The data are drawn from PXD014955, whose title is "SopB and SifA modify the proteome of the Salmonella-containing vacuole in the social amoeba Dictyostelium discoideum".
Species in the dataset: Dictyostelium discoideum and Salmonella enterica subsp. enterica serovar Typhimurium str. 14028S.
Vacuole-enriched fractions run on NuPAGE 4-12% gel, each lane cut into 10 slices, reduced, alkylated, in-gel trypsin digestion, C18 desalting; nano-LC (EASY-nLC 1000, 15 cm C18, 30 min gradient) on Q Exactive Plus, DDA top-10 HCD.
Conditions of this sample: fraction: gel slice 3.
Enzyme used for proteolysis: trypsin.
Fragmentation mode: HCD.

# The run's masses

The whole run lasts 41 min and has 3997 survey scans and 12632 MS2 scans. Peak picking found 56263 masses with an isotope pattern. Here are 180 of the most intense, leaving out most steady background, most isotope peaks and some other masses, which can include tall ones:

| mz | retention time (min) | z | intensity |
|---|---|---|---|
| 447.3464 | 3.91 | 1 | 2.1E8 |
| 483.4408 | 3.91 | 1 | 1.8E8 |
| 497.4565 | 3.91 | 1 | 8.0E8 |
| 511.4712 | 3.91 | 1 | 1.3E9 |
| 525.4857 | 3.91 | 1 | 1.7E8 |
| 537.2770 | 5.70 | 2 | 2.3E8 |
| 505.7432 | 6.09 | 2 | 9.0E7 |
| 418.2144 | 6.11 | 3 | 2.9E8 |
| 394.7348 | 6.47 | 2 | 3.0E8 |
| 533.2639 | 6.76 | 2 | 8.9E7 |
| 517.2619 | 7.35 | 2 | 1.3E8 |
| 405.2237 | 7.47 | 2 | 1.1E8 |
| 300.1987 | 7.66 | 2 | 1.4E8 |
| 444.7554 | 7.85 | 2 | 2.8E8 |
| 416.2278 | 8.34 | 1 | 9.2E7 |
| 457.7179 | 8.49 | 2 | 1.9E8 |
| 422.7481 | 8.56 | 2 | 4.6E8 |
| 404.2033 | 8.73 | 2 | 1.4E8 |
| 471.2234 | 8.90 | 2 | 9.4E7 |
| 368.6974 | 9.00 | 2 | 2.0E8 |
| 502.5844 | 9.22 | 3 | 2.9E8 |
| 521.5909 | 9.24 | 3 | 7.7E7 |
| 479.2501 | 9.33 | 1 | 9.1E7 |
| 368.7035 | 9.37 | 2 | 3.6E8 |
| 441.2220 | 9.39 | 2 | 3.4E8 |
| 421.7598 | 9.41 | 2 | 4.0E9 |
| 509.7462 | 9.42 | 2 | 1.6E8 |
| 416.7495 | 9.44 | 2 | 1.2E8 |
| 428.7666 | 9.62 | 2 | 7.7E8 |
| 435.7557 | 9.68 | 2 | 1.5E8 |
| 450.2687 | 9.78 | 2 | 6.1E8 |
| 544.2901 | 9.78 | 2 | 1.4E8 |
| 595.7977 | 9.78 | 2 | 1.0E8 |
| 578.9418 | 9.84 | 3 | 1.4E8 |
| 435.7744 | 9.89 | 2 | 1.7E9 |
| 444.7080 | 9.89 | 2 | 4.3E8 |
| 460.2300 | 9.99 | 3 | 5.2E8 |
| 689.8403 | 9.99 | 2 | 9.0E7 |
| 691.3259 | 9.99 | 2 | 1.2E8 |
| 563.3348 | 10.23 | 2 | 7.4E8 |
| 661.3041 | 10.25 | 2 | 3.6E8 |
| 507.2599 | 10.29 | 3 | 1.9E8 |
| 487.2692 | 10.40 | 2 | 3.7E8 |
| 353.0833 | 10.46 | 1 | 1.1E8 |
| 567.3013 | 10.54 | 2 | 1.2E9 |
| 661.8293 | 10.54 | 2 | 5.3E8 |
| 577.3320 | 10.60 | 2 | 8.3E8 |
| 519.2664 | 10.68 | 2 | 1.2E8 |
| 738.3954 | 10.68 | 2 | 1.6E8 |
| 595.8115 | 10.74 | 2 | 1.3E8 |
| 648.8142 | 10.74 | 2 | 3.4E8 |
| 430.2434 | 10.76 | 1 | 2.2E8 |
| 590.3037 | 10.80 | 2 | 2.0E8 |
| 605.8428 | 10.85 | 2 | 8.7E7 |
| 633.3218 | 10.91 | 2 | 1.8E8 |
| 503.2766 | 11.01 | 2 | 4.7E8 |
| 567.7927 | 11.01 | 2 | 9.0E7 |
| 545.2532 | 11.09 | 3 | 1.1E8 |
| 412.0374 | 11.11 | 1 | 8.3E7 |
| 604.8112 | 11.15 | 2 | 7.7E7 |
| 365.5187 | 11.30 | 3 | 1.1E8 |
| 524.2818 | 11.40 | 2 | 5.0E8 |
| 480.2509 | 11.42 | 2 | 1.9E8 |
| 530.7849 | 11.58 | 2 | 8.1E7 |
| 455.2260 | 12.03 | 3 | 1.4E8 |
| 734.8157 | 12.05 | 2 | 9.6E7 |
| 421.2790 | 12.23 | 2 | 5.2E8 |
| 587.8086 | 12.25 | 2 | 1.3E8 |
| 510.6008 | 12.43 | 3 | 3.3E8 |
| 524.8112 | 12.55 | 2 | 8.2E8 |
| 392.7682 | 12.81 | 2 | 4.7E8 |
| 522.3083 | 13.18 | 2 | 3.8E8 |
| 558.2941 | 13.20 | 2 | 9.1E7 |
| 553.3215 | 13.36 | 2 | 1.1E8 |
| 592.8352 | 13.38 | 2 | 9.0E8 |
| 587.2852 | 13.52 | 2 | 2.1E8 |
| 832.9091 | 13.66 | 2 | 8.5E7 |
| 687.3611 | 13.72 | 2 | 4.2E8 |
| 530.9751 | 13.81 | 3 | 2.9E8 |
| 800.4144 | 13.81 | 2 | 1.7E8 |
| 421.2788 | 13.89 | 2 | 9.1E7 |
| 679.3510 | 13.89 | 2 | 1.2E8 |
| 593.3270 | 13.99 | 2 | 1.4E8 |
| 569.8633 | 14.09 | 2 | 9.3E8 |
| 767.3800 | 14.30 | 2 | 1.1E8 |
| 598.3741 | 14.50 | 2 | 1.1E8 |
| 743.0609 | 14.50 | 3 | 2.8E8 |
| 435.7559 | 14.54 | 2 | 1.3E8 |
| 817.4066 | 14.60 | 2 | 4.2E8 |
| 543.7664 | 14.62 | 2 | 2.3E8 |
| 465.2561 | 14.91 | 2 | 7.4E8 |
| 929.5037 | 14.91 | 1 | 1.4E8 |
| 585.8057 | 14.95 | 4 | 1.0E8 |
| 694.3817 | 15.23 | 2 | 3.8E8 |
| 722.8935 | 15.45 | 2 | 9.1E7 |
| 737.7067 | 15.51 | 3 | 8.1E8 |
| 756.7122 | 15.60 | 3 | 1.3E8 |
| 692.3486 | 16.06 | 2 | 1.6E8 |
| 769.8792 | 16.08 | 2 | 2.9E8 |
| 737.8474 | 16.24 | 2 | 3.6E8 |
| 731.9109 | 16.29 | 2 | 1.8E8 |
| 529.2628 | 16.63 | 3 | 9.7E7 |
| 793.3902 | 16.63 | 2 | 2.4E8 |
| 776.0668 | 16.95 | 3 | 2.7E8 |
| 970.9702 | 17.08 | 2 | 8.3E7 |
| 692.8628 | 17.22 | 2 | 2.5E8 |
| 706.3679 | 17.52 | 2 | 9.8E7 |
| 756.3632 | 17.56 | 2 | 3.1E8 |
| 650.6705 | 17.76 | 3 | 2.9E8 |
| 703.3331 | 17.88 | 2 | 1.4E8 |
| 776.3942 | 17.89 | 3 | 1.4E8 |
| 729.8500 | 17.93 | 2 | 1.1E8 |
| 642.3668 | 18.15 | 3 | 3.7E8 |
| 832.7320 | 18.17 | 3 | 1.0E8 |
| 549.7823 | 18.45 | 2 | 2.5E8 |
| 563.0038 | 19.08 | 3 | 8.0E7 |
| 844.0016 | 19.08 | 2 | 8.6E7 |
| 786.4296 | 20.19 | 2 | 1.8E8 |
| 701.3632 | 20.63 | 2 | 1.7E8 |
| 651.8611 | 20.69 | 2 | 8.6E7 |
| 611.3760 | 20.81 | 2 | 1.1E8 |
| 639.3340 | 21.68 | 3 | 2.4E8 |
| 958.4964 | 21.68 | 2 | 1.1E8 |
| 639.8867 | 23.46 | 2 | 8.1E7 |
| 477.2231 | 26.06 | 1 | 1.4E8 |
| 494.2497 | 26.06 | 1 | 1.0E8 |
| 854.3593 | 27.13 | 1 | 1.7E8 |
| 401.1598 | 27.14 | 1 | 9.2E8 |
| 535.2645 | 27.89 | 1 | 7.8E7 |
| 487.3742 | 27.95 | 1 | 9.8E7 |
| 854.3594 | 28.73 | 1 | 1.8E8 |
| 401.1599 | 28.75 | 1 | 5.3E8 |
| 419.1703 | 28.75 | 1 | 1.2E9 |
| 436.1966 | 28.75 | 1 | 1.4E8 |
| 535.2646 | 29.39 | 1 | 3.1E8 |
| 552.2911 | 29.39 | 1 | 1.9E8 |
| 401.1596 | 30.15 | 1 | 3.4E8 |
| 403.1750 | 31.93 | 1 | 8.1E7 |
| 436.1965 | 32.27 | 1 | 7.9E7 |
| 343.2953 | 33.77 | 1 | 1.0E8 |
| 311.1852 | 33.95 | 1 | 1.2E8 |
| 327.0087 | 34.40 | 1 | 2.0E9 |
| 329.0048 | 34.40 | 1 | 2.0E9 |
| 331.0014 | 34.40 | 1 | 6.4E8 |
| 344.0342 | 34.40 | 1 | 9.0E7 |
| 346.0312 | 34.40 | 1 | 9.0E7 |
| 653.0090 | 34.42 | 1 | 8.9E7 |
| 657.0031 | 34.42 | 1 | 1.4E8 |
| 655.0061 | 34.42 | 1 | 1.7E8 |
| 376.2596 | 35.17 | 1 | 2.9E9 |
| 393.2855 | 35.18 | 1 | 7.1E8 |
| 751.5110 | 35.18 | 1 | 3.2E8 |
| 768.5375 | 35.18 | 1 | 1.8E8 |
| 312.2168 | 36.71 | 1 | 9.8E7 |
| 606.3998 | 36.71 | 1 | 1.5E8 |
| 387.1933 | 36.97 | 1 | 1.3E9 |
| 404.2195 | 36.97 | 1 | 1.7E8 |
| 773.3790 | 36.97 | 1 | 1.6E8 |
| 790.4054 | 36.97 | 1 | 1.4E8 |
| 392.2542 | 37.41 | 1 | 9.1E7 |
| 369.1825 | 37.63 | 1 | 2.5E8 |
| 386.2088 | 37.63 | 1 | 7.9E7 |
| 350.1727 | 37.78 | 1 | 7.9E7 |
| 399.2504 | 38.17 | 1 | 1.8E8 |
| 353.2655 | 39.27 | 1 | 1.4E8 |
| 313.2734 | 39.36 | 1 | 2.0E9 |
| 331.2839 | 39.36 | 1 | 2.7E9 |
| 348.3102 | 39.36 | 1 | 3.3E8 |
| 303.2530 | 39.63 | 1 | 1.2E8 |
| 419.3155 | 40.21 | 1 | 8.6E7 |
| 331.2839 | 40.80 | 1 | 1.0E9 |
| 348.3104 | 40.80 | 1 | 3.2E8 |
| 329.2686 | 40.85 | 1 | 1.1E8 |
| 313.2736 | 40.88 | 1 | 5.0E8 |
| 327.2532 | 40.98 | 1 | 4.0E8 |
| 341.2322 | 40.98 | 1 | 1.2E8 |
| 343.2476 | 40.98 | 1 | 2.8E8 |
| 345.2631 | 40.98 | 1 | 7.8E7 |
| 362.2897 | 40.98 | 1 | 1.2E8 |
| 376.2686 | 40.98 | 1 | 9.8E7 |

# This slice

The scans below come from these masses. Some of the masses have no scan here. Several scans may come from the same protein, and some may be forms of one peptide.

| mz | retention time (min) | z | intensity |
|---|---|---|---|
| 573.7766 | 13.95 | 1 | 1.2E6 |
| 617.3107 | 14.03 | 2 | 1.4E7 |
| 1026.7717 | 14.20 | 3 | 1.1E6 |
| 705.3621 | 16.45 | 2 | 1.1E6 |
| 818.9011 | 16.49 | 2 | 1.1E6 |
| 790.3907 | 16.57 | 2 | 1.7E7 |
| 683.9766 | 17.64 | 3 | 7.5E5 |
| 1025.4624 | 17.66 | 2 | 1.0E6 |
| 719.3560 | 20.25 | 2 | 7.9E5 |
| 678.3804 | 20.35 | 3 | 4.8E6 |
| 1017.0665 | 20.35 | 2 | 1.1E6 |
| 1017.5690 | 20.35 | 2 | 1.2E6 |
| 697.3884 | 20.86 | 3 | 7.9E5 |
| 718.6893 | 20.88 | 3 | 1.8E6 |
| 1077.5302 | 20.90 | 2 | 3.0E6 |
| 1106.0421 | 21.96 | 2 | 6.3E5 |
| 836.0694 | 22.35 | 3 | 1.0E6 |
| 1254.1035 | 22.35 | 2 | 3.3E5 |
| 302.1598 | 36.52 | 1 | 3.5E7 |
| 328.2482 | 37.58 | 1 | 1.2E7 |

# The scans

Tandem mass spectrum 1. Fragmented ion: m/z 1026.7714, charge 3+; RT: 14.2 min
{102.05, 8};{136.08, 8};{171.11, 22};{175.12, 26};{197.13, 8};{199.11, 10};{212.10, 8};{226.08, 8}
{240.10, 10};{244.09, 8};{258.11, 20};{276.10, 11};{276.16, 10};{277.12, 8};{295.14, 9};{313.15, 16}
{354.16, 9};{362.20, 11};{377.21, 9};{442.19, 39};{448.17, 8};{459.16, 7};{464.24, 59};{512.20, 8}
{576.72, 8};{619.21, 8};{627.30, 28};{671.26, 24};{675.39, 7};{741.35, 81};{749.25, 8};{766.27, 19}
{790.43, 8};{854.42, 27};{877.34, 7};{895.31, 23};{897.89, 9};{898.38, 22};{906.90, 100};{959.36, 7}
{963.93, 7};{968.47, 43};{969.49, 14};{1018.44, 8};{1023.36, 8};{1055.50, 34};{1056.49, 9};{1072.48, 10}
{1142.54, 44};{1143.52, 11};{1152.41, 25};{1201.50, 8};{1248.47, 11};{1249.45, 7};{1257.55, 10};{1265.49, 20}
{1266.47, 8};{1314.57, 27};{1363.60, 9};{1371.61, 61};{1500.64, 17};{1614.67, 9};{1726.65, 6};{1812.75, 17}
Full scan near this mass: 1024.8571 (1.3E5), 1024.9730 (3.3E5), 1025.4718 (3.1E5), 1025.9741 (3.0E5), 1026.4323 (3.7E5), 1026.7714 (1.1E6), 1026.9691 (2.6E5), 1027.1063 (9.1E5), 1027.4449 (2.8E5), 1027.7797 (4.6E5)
Matches:
#1 M[Oxidation]QNNDFEQELPTNEGGDSSNINYSTTR selected as M+1 | confident, 99%
Fragment matches:
imm(E)	102.05
imm(Y)	136.08
internal PT-CO	171.11
y1	175.12
internal PT	199.11
internal EQ-H2O	240.10
internal NE	244.09
internal EQ	258.11
b2	276.10
y2	276.16
internal FE	277.12
internal PTN-H2O	295.14
internal PTN	313.15
y3	377.21
y4	464.24
b5	619.21
y5	627.30
y6	741.35
b6-NH3	749.25
b6	766.27
y7	854.42
b7	895.31
y17-H2O 2+	897.89
y17-NH3 2+	898.38
y17 2+	906.90
y8	968.47
b8	1023.36
y9	1055.50
y10	1142.54
b9	1152.41
b10-CH4SO	1201.50
b10-NH3	1248.47
y11	1257.55
b10	1265.49
y12	1314.57
y13	1371.61
y14	1500.64
y15	1614.67
y17	1812.75

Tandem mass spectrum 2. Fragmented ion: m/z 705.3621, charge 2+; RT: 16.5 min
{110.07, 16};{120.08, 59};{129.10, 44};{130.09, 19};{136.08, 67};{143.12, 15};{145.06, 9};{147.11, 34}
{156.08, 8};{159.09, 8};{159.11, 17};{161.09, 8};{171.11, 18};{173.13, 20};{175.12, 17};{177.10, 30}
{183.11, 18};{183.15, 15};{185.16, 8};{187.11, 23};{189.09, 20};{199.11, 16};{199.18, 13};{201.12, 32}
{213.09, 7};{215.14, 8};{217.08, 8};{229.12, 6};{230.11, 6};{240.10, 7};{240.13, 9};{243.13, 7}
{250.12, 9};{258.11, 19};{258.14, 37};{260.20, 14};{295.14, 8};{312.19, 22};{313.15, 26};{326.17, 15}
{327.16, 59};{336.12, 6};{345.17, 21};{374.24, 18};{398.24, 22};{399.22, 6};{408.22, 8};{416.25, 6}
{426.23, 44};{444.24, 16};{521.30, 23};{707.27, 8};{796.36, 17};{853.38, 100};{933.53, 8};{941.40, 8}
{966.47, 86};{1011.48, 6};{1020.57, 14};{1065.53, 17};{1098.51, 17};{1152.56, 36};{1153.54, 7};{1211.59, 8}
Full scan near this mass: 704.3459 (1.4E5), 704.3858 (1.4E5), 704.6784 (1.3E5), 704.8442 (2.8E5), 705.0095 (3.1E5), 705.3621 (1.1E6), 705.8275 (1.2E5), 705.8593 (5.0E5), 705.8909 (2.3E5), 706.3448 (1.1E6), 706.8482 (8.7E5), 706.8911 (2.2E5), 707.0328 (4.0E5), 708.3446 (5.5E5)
Matches:
#1 SGISVIGC[Carbamidomethyl]DFNIK | fairly confident, 90%
Fragment matches:
imm(F)	120.08
y1-H2O	129.10
y1-NH3	130.09
internal GI-CO	143.12
b2	145.06
y1	147.11
internal SV-CO	159.11
internal GI	171.11
internal IS-CO	173.13
internal IS-H2O	183.11
internal SV	187.11
internal IS	201.12
b3-H2O	240.13
b3	258.14
y2	260.20
b4-H2O	327.16
b4	345.17
y3	374.24
a5	416.25
b5-H2O	426.23
b5	444.24
y4	521.30
y6	796.36
y7	853.38
y8	966.47
y9	1065.53
y10	1152.56

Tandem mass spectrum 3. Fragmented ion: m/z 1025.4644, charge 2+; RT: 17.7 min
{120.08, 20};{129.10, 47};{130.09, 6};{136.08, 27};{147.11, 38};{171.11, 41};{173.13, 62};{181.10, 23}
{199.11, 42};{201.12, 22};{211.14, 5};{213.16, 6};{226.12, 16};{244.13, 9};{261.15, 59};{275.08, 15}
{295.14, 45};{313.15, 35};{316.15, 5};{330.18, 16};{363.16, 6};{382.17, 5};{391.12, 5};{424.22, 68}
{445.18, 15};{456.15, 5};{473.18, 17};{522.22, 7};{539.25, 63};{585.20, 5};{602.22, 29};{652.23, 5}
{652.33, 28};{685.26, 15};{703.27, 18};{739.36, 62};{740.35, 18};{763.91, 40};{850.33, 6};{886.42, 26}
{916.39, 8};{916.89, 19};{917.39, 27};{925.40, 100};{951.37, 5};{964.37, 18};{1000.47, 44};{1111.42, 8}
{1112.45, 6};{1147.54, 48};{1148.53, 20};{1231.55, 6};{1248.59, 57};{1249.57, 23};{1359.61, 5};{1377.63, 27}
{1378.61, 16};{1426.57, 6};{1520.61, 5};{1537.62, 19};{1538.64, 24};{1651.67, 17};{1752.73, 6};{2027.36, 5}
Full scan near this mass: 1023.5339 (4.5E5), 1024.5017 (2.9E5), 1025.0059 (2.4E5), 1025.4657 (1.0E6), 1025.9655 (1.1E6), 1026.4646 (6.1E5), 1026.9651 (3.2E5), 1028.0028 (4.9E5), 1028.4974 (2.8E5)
Matches:
#1 SLPTNC[Carbamidomethyl]ETFNFSLDYNK | confident, 99%
Fragment matches:
imm(F)	120.08
y1-H2O	129.10
y1-NH3	130.09
imm(Y)	136.08
y1	147.11
internal PT-CO	171.11
a2	173.13
internal PT-H2O	181.10
internal PT	199.11
b2	201.12
internal LP	211.14
y2-NH3	244.13
y2	261.15
internal NC[Carbamidomethyl]	275.08
internal PTN-H2O	295.14
internal PTN	313.15
internal SLD	316.15
internal TFN	363.16
internal C[Carbamidomethyl]ET	391.12
y3	424.22
internal PTNC[Carbamidomethyl]	473.18
y4-NH3	522.22
y4	539.25
internal PTNC[Carbamidomethyl]E	602.22
y5	652.33
internal PTNC[Carbamidomethyl]ET	703.27
y6	739.36
y15-NH3 2+	916.89
y15-NH3 2+ isotope	917.39
y15 2+	925.40
y8	1000.47
y9	1147.54
y10-NH3	1231.55
y10	1248.59
y11-H2O	1359.61
y11	1377.63
y14	1752.73

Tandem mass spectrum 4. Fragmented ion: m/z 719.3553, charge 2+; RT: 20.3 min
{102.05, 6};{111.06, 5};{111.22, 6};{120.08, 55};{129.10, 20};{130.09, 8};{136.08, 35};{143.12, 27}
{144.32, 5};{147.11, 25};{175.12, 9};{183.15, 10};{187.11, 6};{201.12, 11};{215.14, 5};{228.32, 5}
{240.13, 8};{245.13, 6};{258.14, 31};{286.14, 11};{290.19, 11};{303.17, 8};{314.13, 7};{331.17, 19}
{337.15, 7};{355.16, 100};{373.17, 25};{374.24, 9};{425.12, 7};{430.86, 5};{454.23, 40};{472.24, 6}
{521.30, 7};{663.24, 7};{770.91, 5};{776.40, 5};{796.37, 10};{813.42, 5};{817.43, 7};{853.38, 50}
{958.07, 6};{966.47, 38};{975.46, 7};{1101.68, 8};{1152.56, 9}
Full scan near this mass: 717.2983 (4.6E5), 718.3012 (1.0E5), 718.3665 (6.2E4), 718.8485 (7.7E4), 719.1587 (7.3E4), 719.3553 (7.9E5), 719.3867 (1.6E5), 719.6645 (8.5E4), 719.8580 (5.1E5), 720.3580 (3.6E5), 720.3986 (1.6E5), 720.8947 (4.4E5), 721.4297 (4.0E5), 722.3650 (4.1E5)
Against scan 2, the neutral mass is about 27.99 Da heavier. The peaks in common include that scan's y1, y3, y4, y6, y7, y8 and y10. Shifted by that mass: scan 2's b4 to 373.17, b5 to 472.24.
Matches:
#1 [Formyl]-SGISVIGC[Carbamidomethyl]DFNIK | tentative, 55%
#2 SGIS[Formyl]VIGC[Carbamidomethyl]DFNIK | doubtful, 20%
#3 S[Formyl]GISVIGC[Carbamidomethyl]DFNIK | doubtful, 10%
The site of the modification is ambiguous.
Fragment matches, assuming the first:
imm(F)	120.08
y1-H2O	129.10
y1-NH3	130.09
y1	147.11
internal SV	187.11
internal IS	201.12
a3	258.14
b3	286.14
b4-H2O	355.16
b4	373.17
y3	374.24
b5-H2O	454.23
b5	472.24
y4	521.30
y6	796.37
y7	853.38
y8	966.47
y10	1152.56

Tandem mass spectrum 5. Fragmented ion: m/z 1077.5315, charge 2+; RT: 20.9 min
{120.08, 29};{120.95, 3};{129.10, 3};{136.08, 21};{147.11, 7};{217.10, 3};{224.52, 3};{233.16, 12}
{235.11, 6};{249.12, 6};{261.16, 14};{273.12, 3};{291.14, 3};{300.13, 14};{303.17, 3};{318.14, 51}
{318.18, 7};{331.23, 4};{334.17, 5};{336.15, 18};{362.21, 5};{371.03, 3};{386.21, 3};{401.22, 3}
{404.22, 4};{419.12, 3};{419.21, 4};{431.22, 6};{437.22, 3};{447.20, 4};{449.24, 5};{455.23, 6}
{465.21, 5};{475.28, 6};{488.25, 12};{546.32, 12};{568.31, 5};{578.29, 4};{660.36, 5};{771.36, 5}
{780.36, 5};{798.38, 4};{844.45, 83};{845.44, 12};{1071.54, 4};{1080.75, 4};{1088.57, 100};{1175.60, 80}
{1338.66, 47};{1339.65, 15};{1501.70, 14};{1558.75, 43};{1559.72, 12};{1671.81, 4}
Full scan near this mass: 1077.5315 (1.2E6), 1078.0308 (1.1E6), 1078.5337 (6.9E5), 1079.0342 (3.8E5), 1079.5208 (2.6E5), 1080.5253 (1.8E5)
Matches:
#1 FSTFLGYYSPFPSNAGSALK | confident, 99%
Fragment matches:
imm(F)	120.08
y1-H2O	129.10
imm(Y)	136.08
y1	147.11
b2-H2O	217.10
internal FL-CO	233.16
b2	235.11
internal TF	249.12
internal FL	261.16
b3-H2O	318.14
internal FLG	318.18
y3	331.23
internal LGY	334.17
b3	336.15
internal TFL	362.21
internal STFL	449.24
b4-H2O	465.21
y5	475.28
y6	546.32
b5-H2O	578.29
y7	660.36
y15-NH3 2+	771.36
b7-H2O	798.38
y9	844.45
y11-NH3	1071.54
y11	1088.57
y12	1175.60
y13	1338.66
y15	1558.75

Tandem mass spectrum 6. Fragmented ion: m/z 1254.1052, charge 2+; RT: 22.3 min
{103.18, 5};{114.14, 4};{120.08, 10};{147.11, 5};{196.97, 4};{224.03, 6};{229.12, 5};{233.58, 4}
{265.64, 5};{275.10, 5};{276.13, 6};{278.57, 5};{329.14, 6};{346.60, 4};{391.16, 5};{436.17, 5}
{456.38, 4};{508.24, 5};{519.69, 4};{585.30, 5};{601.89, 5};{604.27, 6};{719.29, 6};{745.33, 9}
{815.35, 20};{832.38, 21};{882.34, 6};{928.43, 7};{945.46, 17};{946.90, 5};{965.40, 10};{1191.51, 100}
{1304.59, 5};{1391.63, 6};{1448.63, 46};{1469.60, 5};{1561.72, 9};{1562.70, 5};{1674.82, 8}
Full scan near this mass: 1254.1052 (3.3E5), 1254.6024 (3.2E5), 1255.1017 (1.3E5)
Matches:
#1 LDFQDNVLIGSIPEGYC[Carbamidomethyl]QFYK selected as M+1 | confident, 99%
Fragment matches:
imm(F)	120.08
y1	147.11
b2	229.12
internal FQ	276.13
internal DNV	329.14
internal DFQ	391.16
y4	585.30
y5	745.33
b7-NH3	815.35
b7	832.38
b8-NH3	928.43
b8	945.46
y7	965.40
y9	1191.51
y10	1304.59
y11	1391.63
y12	1448.63
y13	1561.72
y14	1674.82

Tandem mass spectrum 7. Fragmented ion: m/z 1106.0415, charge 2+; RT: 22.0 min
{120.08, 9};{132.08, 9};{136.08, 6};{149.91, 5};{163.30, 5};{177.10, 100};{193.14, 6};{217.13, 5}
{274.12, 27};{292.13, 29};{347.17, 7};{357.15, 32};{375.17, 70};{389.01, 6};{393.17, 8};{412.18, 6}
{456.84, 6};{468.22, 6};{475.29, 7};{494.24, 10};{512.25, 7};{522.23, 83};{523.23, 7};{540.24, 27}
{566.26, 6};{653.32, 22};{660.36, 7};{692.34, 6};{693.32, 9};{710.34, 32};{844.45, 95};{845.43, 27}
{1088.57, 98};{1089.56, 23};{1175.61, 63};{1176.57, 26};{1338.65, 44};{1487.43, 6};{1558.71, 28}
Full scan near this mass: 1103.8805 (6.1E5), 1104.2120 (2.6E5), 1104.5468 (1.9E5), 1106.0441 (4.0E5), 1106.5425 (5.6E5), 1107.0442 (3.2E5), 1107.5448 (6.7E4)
Against scan 5, the neutral mass is about 57.02 Da heavier. Recurring here: scan 5's y5, y7, y9, y11, y12 and y13. Moved by the same mass: that scan's b2 to 292.13, b3 to 393.17.
Matches:
#1 [Carbamidomethyl]-FSTFLGYYSPFPSNAGSALK | leaning, 70%
Fragment matches:
imm(F)	120.08
imm(Y)	136.08
a1	177.10
b2-H2O	274.12
b2	292.13
b3-H2O	375.17
b3	393.17
y5	475.29
a4	512.25
b4-H2O	522.23
b4	540.24
b5	653.32
y7	660.36
b6-H2O	692.34
b6	710.34
y9	844.45
y11	1088.57
y12	1175.61
y13	1338.65

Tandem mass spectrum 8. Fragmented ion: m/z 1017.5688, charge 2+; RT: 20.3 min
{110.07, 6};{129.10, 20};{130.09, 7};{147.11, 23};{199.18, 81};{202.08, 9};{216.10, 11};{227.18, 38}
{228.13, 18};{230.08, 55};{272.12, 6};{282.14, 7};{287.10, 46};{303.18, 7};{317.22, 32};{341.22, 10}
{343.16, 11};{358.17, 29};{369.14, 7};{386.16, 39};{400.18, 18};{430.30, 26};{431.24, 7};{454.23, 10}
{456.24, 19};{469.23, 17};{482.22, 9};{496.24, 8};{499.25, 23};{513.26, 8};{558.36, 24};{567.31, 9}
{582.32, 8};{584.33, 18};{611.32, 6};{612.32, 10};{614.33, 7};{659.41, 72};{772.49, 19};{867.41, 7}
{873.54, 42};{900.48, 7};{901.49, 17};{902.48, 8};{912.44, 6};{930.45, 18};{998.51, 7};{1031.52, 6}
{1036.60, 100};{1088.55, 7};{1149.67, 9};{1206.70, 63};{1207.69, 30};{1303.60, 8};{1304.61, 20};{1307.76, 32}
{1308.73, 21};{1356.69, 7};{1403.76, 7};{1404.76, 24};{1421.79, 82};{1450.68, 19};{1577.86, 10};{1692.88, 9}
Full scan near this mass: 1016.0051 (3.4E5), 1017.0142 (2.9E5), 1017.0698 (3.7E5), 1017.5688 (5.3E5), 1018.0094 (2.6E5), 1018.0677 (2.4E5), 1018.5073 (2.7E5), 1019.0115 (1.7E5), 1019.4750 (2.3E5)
Matches:
#1 LINDGVNTGIYTITQLGLK selected as M+1 | confident, 99%
Fragment matches:
y1-H2O	129.10
y1-NH3	130.09
y1	147.11
a2	199.18
internal ND-CO	202.08
internal NT	216.10
b2	227.18
internal IN	228.13
internal ND	230.08
internal DGV	272.12
internal NDG	287.10
y3	317.22
b3	341.22
internal IND	343.16
internal NDGV	386.16
internal INDG	400.18
y4	430.30
b4	456.24
b5-NH3	496.24
b5	513.26
y5	558.36
a6	584.33
b6	612.32
y6	659.41
y7	772.49
b9-NH3	867.41
y8	873.54
y9	1036.60
y10	1149.67
y11	1206.70
y12	1307.76
y13-H2O	1403.76
y13-NH3	1404.76
y13	1421.79
y15	1577.86

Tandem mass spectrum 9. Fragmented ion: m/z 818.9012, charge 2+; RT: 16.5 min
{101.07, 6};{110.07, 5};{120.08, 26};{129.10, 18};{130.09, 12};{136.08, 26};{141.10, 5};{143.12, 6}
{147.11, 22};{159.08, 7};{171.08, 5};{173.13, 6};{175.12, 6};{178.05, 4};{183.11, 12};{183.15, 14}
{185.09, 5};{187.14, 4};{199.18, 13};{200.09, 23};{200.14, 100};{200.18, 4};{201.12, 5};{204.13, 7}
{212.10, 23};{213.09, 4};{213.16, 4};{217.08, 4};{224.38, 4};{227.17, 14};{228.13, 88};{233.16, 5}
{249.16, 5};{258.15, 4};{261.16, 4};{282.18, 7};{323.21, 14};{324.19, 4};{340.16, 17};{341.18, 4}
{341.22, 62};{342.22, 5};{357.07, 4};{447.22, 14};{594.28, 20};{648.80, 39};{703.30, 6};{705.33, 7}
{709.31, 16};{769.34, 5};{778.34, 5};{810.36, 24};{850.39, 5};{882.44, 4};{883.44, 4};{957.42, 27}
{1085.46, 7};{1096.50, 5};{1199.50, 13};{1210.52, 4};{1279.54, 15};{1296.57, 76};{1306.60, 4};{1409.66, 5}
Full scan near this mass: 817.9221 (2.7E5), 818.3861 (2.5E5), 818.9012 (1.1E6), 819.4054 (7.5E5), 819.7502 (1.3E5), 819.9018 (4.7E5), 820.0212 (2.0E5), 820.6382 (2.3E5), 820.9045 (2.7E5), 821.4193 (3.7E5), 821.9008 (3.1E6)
Matches:
#1 NLLPNQFTDFNE[Carbamidomethyl]K | leaning, 65%
Fragment matches:
imm(Q)	101.07
imm(F)	120.08
y1-H2O	129.10
y1-NH3	130.09
y1	147.11
internal LL-CO	199.18
a2	200.14
internal PN	212.10
internal TD	217.08
internal LL	227.17
b2	228.13
b3-H2O	323.21
b3-NH3	324.19
internal PNQ	340.16
b3	341.22
y3	447.22
y4	594.28
y10 2+	648.80
y11 2+	705.33
y5	709.31
y6	810.36
y7	957.42
y8	1085.46
y9	1199.50
y10-NH3	1279.54
y10	1296.57
y11	1409.66

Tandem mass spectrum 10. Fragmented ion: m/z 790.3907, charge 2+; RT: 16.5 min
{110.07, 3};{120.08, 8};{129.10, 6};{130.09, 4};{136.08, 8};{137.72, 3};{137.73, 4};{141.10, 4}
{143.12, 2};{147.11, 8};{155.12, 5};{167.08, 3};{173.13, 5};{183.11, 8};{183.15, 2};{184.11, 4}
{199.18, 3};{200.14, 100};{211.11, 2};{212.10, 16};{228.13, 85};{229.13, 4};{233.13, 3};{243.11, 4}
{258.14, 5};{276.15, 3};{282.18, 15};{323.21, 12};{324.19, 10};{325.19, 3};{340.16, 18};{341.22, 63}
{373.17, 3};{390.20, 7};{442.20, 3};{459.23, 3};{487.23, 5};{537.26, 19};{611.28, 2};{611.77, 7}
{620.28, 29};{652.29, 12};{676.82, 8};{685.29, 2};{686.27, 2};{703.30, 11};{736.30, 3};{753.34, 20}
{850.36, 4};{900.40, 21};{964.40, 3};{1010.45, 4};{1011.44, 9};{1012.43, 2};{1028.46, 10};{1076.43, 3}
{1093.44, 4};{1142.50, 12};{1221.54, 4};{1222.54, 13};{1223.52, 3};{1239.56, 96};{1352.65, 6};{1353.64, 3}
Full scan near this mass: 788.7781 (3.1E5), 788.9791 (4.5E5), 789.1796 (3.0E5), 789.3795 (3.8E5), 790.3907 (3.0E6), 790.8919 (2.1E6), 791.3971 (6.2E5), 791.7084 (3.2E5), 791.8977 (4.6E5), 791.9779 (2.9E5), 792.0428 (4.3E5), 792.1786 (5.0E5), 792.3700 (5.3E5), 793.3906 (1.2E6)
Matches:
#1 NLLPNQFTDFNEK | confident, 99%
Fragment matches:
imm(F)	120.08
y1-H2O	129.10
y1-NH3	130.09
y1	147.11
internal PN-CO	184.11
a2	200.14
b2-NH3	211.11
internal PN	212.10
b2	228.13
internal NQ	243.11
y2-H2O	258.14
y2	276.15
b3-H2O	323.21
b3-NH3	324.19
internal LPN	325.19
internal PNQ	340.16
b3	341.22
y3-NH3	373.17
y3	390.20
internal PNQF	487.23
y4	537.26
y10-H2O 2+	611.28
y10-NH3 2+	611.77
y10 2+	620.28
y5	652.29
y11 2+	676.82
internal PNQFTD	703.30
y6	753.34
y7	900.40
y8-H2O	1010.45
y8-NH3	1011.44
y8	1028.46
y9	1142.50
y10-H2O	1221.54
y10-NH3	1222.54
y10	1239.56

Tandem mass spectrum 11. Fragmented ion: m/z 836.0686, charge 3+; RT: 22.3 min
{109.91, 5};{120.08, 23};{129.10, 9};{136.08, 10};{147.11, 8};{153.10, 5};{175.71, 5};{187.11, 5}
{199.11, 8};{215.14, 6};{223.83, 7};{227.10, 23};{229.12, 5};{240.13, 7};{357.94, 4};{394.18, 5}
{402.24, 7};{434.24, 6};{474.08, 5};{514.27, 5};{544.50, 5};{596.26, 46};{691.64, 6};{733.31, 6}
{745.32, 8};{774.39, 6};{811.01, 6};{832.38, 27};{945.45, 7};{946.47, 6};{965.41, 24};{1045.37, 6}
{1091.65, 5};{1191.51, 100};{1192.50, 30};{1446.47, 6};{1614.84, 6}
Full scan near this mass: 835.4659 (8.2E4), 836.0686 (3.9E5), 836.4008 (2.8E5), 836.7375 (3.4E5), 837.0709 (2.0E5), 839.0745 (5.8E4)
Matches:
#1 LDFQDNVLIGSIPEGYC[Carbamidomethyl]QFYK | fairly confident, 90%
Fragment matches:
imm(F)	120.08
y1-H2O	129.10
imm(Y)	136.08
y1	147.11
internal PE-CO	199.11
internal PE	227.10
b2	229.12
y9 2+	596.26
b6	733.31
y5	745.32
b7	832.38
b8	945.45
y7	965.41
y9	1191.51

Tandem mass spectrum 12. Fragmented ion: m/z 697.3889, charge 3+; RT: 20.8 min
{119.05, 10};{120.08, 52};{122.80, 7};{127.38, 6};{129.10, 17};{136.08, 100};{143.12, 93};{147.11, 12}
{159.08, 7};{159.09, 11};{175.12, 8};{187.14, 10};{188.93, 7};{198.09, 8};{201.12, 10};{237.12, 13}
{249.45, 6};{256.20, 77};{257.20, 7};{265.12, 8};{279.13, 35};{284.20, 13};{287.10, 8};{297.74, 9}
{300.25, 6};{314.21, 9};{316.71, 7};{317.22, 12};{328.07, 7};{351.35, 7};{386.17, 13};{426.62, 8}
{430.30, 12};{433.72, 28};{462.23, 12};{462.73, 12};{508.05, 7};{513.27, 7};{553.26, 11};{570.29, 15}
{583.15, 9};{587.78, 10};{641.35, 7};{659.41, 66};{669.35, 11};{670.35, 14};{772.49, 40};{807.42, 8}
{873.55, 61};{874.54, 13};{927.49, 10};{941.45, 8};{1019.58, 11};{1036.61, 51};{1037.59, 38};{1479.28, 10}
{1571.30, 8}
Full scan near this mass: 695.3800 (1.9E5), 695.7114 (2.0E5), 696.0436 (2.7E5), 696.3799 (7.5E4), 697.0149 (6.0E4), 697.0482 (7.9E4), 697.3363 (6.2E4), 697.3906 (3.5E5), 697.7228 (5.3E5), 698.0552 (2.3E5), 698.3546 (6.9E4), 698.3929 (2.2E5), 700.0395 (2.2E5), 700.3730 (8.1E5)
Matches:
#1 [Carbamidomethyl]-LINDGVNTGIYTITQLGLK | leaning, 70%
Fragment matches:
y1-H2O	129.10
imm(Y)	136.08
a1	143.12
y1	147.11
internal TG	159.08
internal YT-CO	237.12
a2	256.20
internal YT	265.12
b2	284.20
internal NDG	287.10
y3	317.22
internal NDGV	386.17
y4	430.30
b4	513.27
b5-NH3	553.26
b5	570.29
y6	659.41
b6	669.35
y7	772.49
y8	873.55
y9-NH3	1019.58
y9	1036.61

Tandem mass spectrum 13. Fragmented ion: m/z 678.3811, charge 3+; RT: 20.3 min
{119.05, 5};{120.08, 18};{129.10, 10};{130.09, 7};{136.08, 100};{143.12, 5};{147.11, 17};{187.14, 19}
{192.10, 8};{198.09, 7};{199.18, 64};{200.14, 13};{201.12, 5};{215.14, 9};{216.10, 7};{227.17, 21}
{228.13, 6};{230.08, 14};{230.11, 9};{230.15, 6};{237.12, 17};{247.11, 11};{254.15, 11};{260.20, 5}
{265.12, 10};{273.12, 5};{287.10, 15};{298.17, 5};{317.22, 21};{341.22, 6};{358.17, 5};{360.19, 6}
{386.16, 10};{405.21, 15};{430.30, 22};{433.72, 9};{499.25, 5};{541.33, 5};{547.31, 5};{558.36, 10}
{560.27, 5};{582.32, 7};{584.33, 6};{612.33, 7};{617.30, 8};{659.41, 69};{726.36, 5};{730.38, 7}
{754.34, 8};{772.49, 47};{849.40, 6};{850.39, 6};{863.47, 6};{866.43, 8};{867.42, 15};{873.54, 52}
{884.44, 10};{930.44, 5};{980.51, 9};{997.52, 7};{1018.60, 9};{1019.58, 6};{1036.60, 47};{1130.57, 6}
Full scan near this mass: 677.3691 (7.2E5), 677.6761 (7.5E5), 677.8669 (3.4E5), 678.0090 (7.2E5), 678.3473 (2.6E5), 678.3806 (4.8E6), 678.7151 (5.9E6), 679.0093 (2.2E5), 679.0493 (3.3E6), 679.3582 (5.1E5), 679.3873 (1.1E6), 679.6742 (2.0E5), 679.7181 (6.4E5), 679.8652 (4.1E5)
Matches:
#1 LINDGVNTGIYTITQLGLK | confident, 99%
Fragment matches:
y1-H2O	129.10
y1-NH3	130.09
imm(Y)	136.08
y1	147.11
internal TI-CO	187.14
internal NT-H2O	198.09
a2	199.18
internal IN-CO	200.14
internal TI	215.14
internal NT	216.10
b2	227.17
internal IN	228.13
internal ND	230.08
internal TQ	230.11
internal YT-CO	237.12
internal YT-H2O	247.11
y2	260.20
internal YT	265.12
internal NTG	273.12
internal NDG	287.10
y3	317.22
b3	341.22
y4	430.30
y5-NH3	541.33
y5	558.36
a6	584.33
b6	612.33
y6	659.41
y7	772.49
b9-H2O	866.43
b9-NH3	867.42
y8	873.54
b9	884.44
b10	997.52
y9-NH3	1019.58
y9	1036.60

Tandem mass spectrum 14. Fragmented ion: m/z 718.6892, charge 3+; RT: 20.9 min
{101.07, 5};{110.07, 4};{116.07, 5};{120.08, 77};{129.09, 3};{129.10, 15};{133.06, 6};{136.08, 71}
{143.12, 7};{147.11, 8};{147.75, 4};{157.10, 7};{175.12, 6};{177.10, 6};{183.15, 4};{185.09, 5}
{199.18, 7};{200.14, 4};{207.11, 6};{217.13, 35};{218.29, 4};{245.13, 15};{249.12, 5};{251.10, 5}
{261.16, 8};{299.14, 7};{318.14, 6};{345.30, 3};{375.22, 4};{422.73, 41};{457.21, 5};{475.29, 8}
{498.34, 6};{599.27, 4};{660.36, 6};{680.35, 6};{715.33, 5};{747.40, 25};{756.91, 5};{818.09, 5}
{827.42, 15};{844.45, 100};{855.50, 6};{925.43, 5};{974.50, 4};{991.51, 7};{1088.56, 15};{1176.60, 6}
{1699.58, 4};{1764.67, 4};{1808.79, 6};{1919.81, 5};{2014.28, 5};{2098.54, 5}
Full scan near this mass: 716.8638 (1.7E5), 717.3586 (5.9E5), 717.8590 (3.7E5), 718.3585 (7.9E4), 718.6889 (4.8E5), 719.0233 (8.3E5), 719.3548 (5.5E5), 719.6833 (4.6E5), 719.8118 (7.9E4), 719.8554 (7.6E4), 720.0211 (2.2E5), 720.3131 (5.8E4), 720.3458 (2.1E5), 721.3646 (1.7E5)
The same neutral mass as scan 5, at another charge and at about the same time. Shared peaks include scan 5's y1, y5, y7, y9 and y11.
Matches:
#1 FSTFLGYYSPFPSNAGSALK | fairly confident, 90%
Fragment matches:
imm(F)	120.08
y1-H2O	129.10
imm(Y)	136.08
y1	147.11
internal SP-CO	157.10
internal SP	185.09
a2	207.11
internal PF-CO	217.13
internal PF	245.13
internal TF	249.12
internal YS	251.10
internal FL	261.16
b3-H2O	318.14
y9 2+	422.73
y5	475.29
y7	660.36
y8	747.40
y9-NH3	827.42
y9	844.45
y10-NH3	974.50
y10	991.51
y11	1088.56

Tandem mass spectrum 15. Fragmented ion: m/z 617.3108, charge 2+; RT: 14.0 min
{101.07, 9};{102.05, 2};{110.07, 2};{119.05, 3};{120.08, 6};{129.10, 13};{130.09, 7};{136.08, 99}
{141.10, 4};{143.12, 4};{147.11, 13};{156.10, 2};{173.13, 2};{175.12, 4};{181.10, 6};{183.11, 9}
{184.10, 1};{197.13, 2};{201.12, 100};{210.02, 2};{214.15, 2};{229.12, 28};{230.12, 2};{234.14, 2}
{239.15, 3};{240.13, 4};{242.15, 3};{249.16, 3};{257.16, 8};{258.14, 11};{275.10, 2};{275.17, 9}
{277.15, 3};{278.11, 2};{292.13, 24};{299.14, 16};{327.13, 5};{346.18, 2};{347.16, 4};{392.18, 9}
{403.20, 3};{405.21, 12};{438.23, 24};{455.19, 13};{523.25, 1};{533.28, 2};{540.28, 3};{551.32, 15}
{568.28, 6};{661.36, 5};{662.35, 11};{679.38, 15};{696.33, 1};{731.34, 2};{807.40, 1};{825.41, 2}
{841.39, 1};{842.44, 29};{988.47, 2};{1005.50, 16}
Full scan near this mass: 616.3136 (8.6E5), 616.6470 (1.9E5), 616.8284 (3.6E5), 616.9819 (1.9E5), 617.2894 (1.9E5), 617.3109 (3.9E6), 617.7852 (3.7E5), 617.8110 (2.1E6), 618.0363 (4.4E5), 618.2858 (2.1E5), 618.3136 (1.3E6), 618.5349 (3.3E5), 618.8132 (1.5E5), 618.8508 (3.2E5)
Matches:
#1 DLYYQIYQK | confident, 99%
Fragment matches:
imm(Q)	101.07
y1-H2O	129.10
y1-NH3	130.09
imm(Y)	136.08
y1	147.11
a2	201.12
internal QI-CO	214.15
b2	229.12
internal QI	242.15
internal LY-CO	249.16
y2-H2O	257.16
y2-NH3	258.14
y2	275.17
internal LY	277.15
internal YQ	292.13
internal YY-CO	299.14
internal YY	327.13
b3	392.18
internal YQI	405.21
y3	438.23
internal YYQ	455.19
y4	551.32
internal LYYQ	568.28
y5-NH3	662.35
y5	679.38
y6-NH3	825.41
y6	842.44
y7-NH3	988.47
y7	1005.50

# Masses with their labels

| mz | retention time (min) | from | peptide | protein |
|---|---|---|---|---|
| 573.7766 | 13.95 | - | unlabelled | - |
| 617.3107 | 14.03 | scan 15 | DLYYQIYQK | gp130 |
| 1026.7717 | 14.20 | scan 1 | M[Oxidation]QNNDFEQELPTNEGGDSSNINYSTTR selected as M+1 | gp130 |
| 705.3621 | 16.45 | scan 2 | SGISVIGC[Carbamidomethyl]DFNIK | gp130 |
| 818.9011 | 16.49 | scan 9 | NLLPNQFTDFNE[Carbamidomethyl]K (uncertain) | gp130, if the peptide is right |
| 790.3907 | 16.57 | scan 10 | NLLPNQFTDFNEK | gp130 |
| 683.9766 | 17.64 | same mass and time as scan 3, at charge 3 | SLPTNC[Carbamidomethyl]ETFNFSLDYNK | gp130 |
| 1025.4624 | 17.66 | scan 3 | SLPTNC[Carbamidomethyl]ETFNFSLDYNK | gp130 |
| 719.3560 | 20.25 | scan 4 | [Formyl]-SGISVIGC[Carbamidomethyl]DFNIK (site uncertain) | gp130 |
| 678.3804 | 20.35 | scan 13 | LINDGVNTGIYTITQLGLK | gp130 |
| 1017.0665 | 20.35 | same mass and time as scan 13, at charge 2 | LINDGVNTGIYTITQLGLK | gp130 |
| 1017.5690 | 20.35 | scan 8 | LINDGVNTGIYTITQLGLK selected as M+1 | gp130 |
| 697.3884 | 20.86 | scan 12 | [Carbamidomethyl]-LINDGVNTGIYTITQLGLK (uncertain) | gp130, if the peptide is right |
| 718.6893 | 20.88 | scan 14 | FSTFLGYYSPFPSNAGSALK | gp130 |
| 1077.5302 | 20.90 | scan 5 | FSTFLGYYSPFPSNAGSALK | gp130 |
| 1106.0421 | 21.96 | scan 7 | [Carbamidomethyl]-FSTFLGYYSPFPSNAGSALK (uncertain) | gp130, if the peptide is right |
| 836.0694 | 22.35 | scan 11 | LDFQDNVLIGSIPEGYC[Carbamidomethyl]QFYK | gp130 |
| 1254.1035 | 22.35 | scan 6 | LDFQDNVLIGSIPEGYC[Carbamidomethyl]QFYK selected as M+1 | gp130 |
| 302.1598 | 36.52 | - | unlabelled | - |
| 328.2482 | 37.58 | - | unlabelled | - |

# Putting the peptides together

- Scans 1, 2, 3, 4, 5, 6, 8, 10, 11, 13, 14 and 15: 8 peptides of Glycoprotein 130 (gp130, Q95US4). These scans cover residues 36-44, 60-78, 193-212, 329-341, 353-400 and 431-460 of its 768 residues. Scans 7, 9 and 12 may belong here too.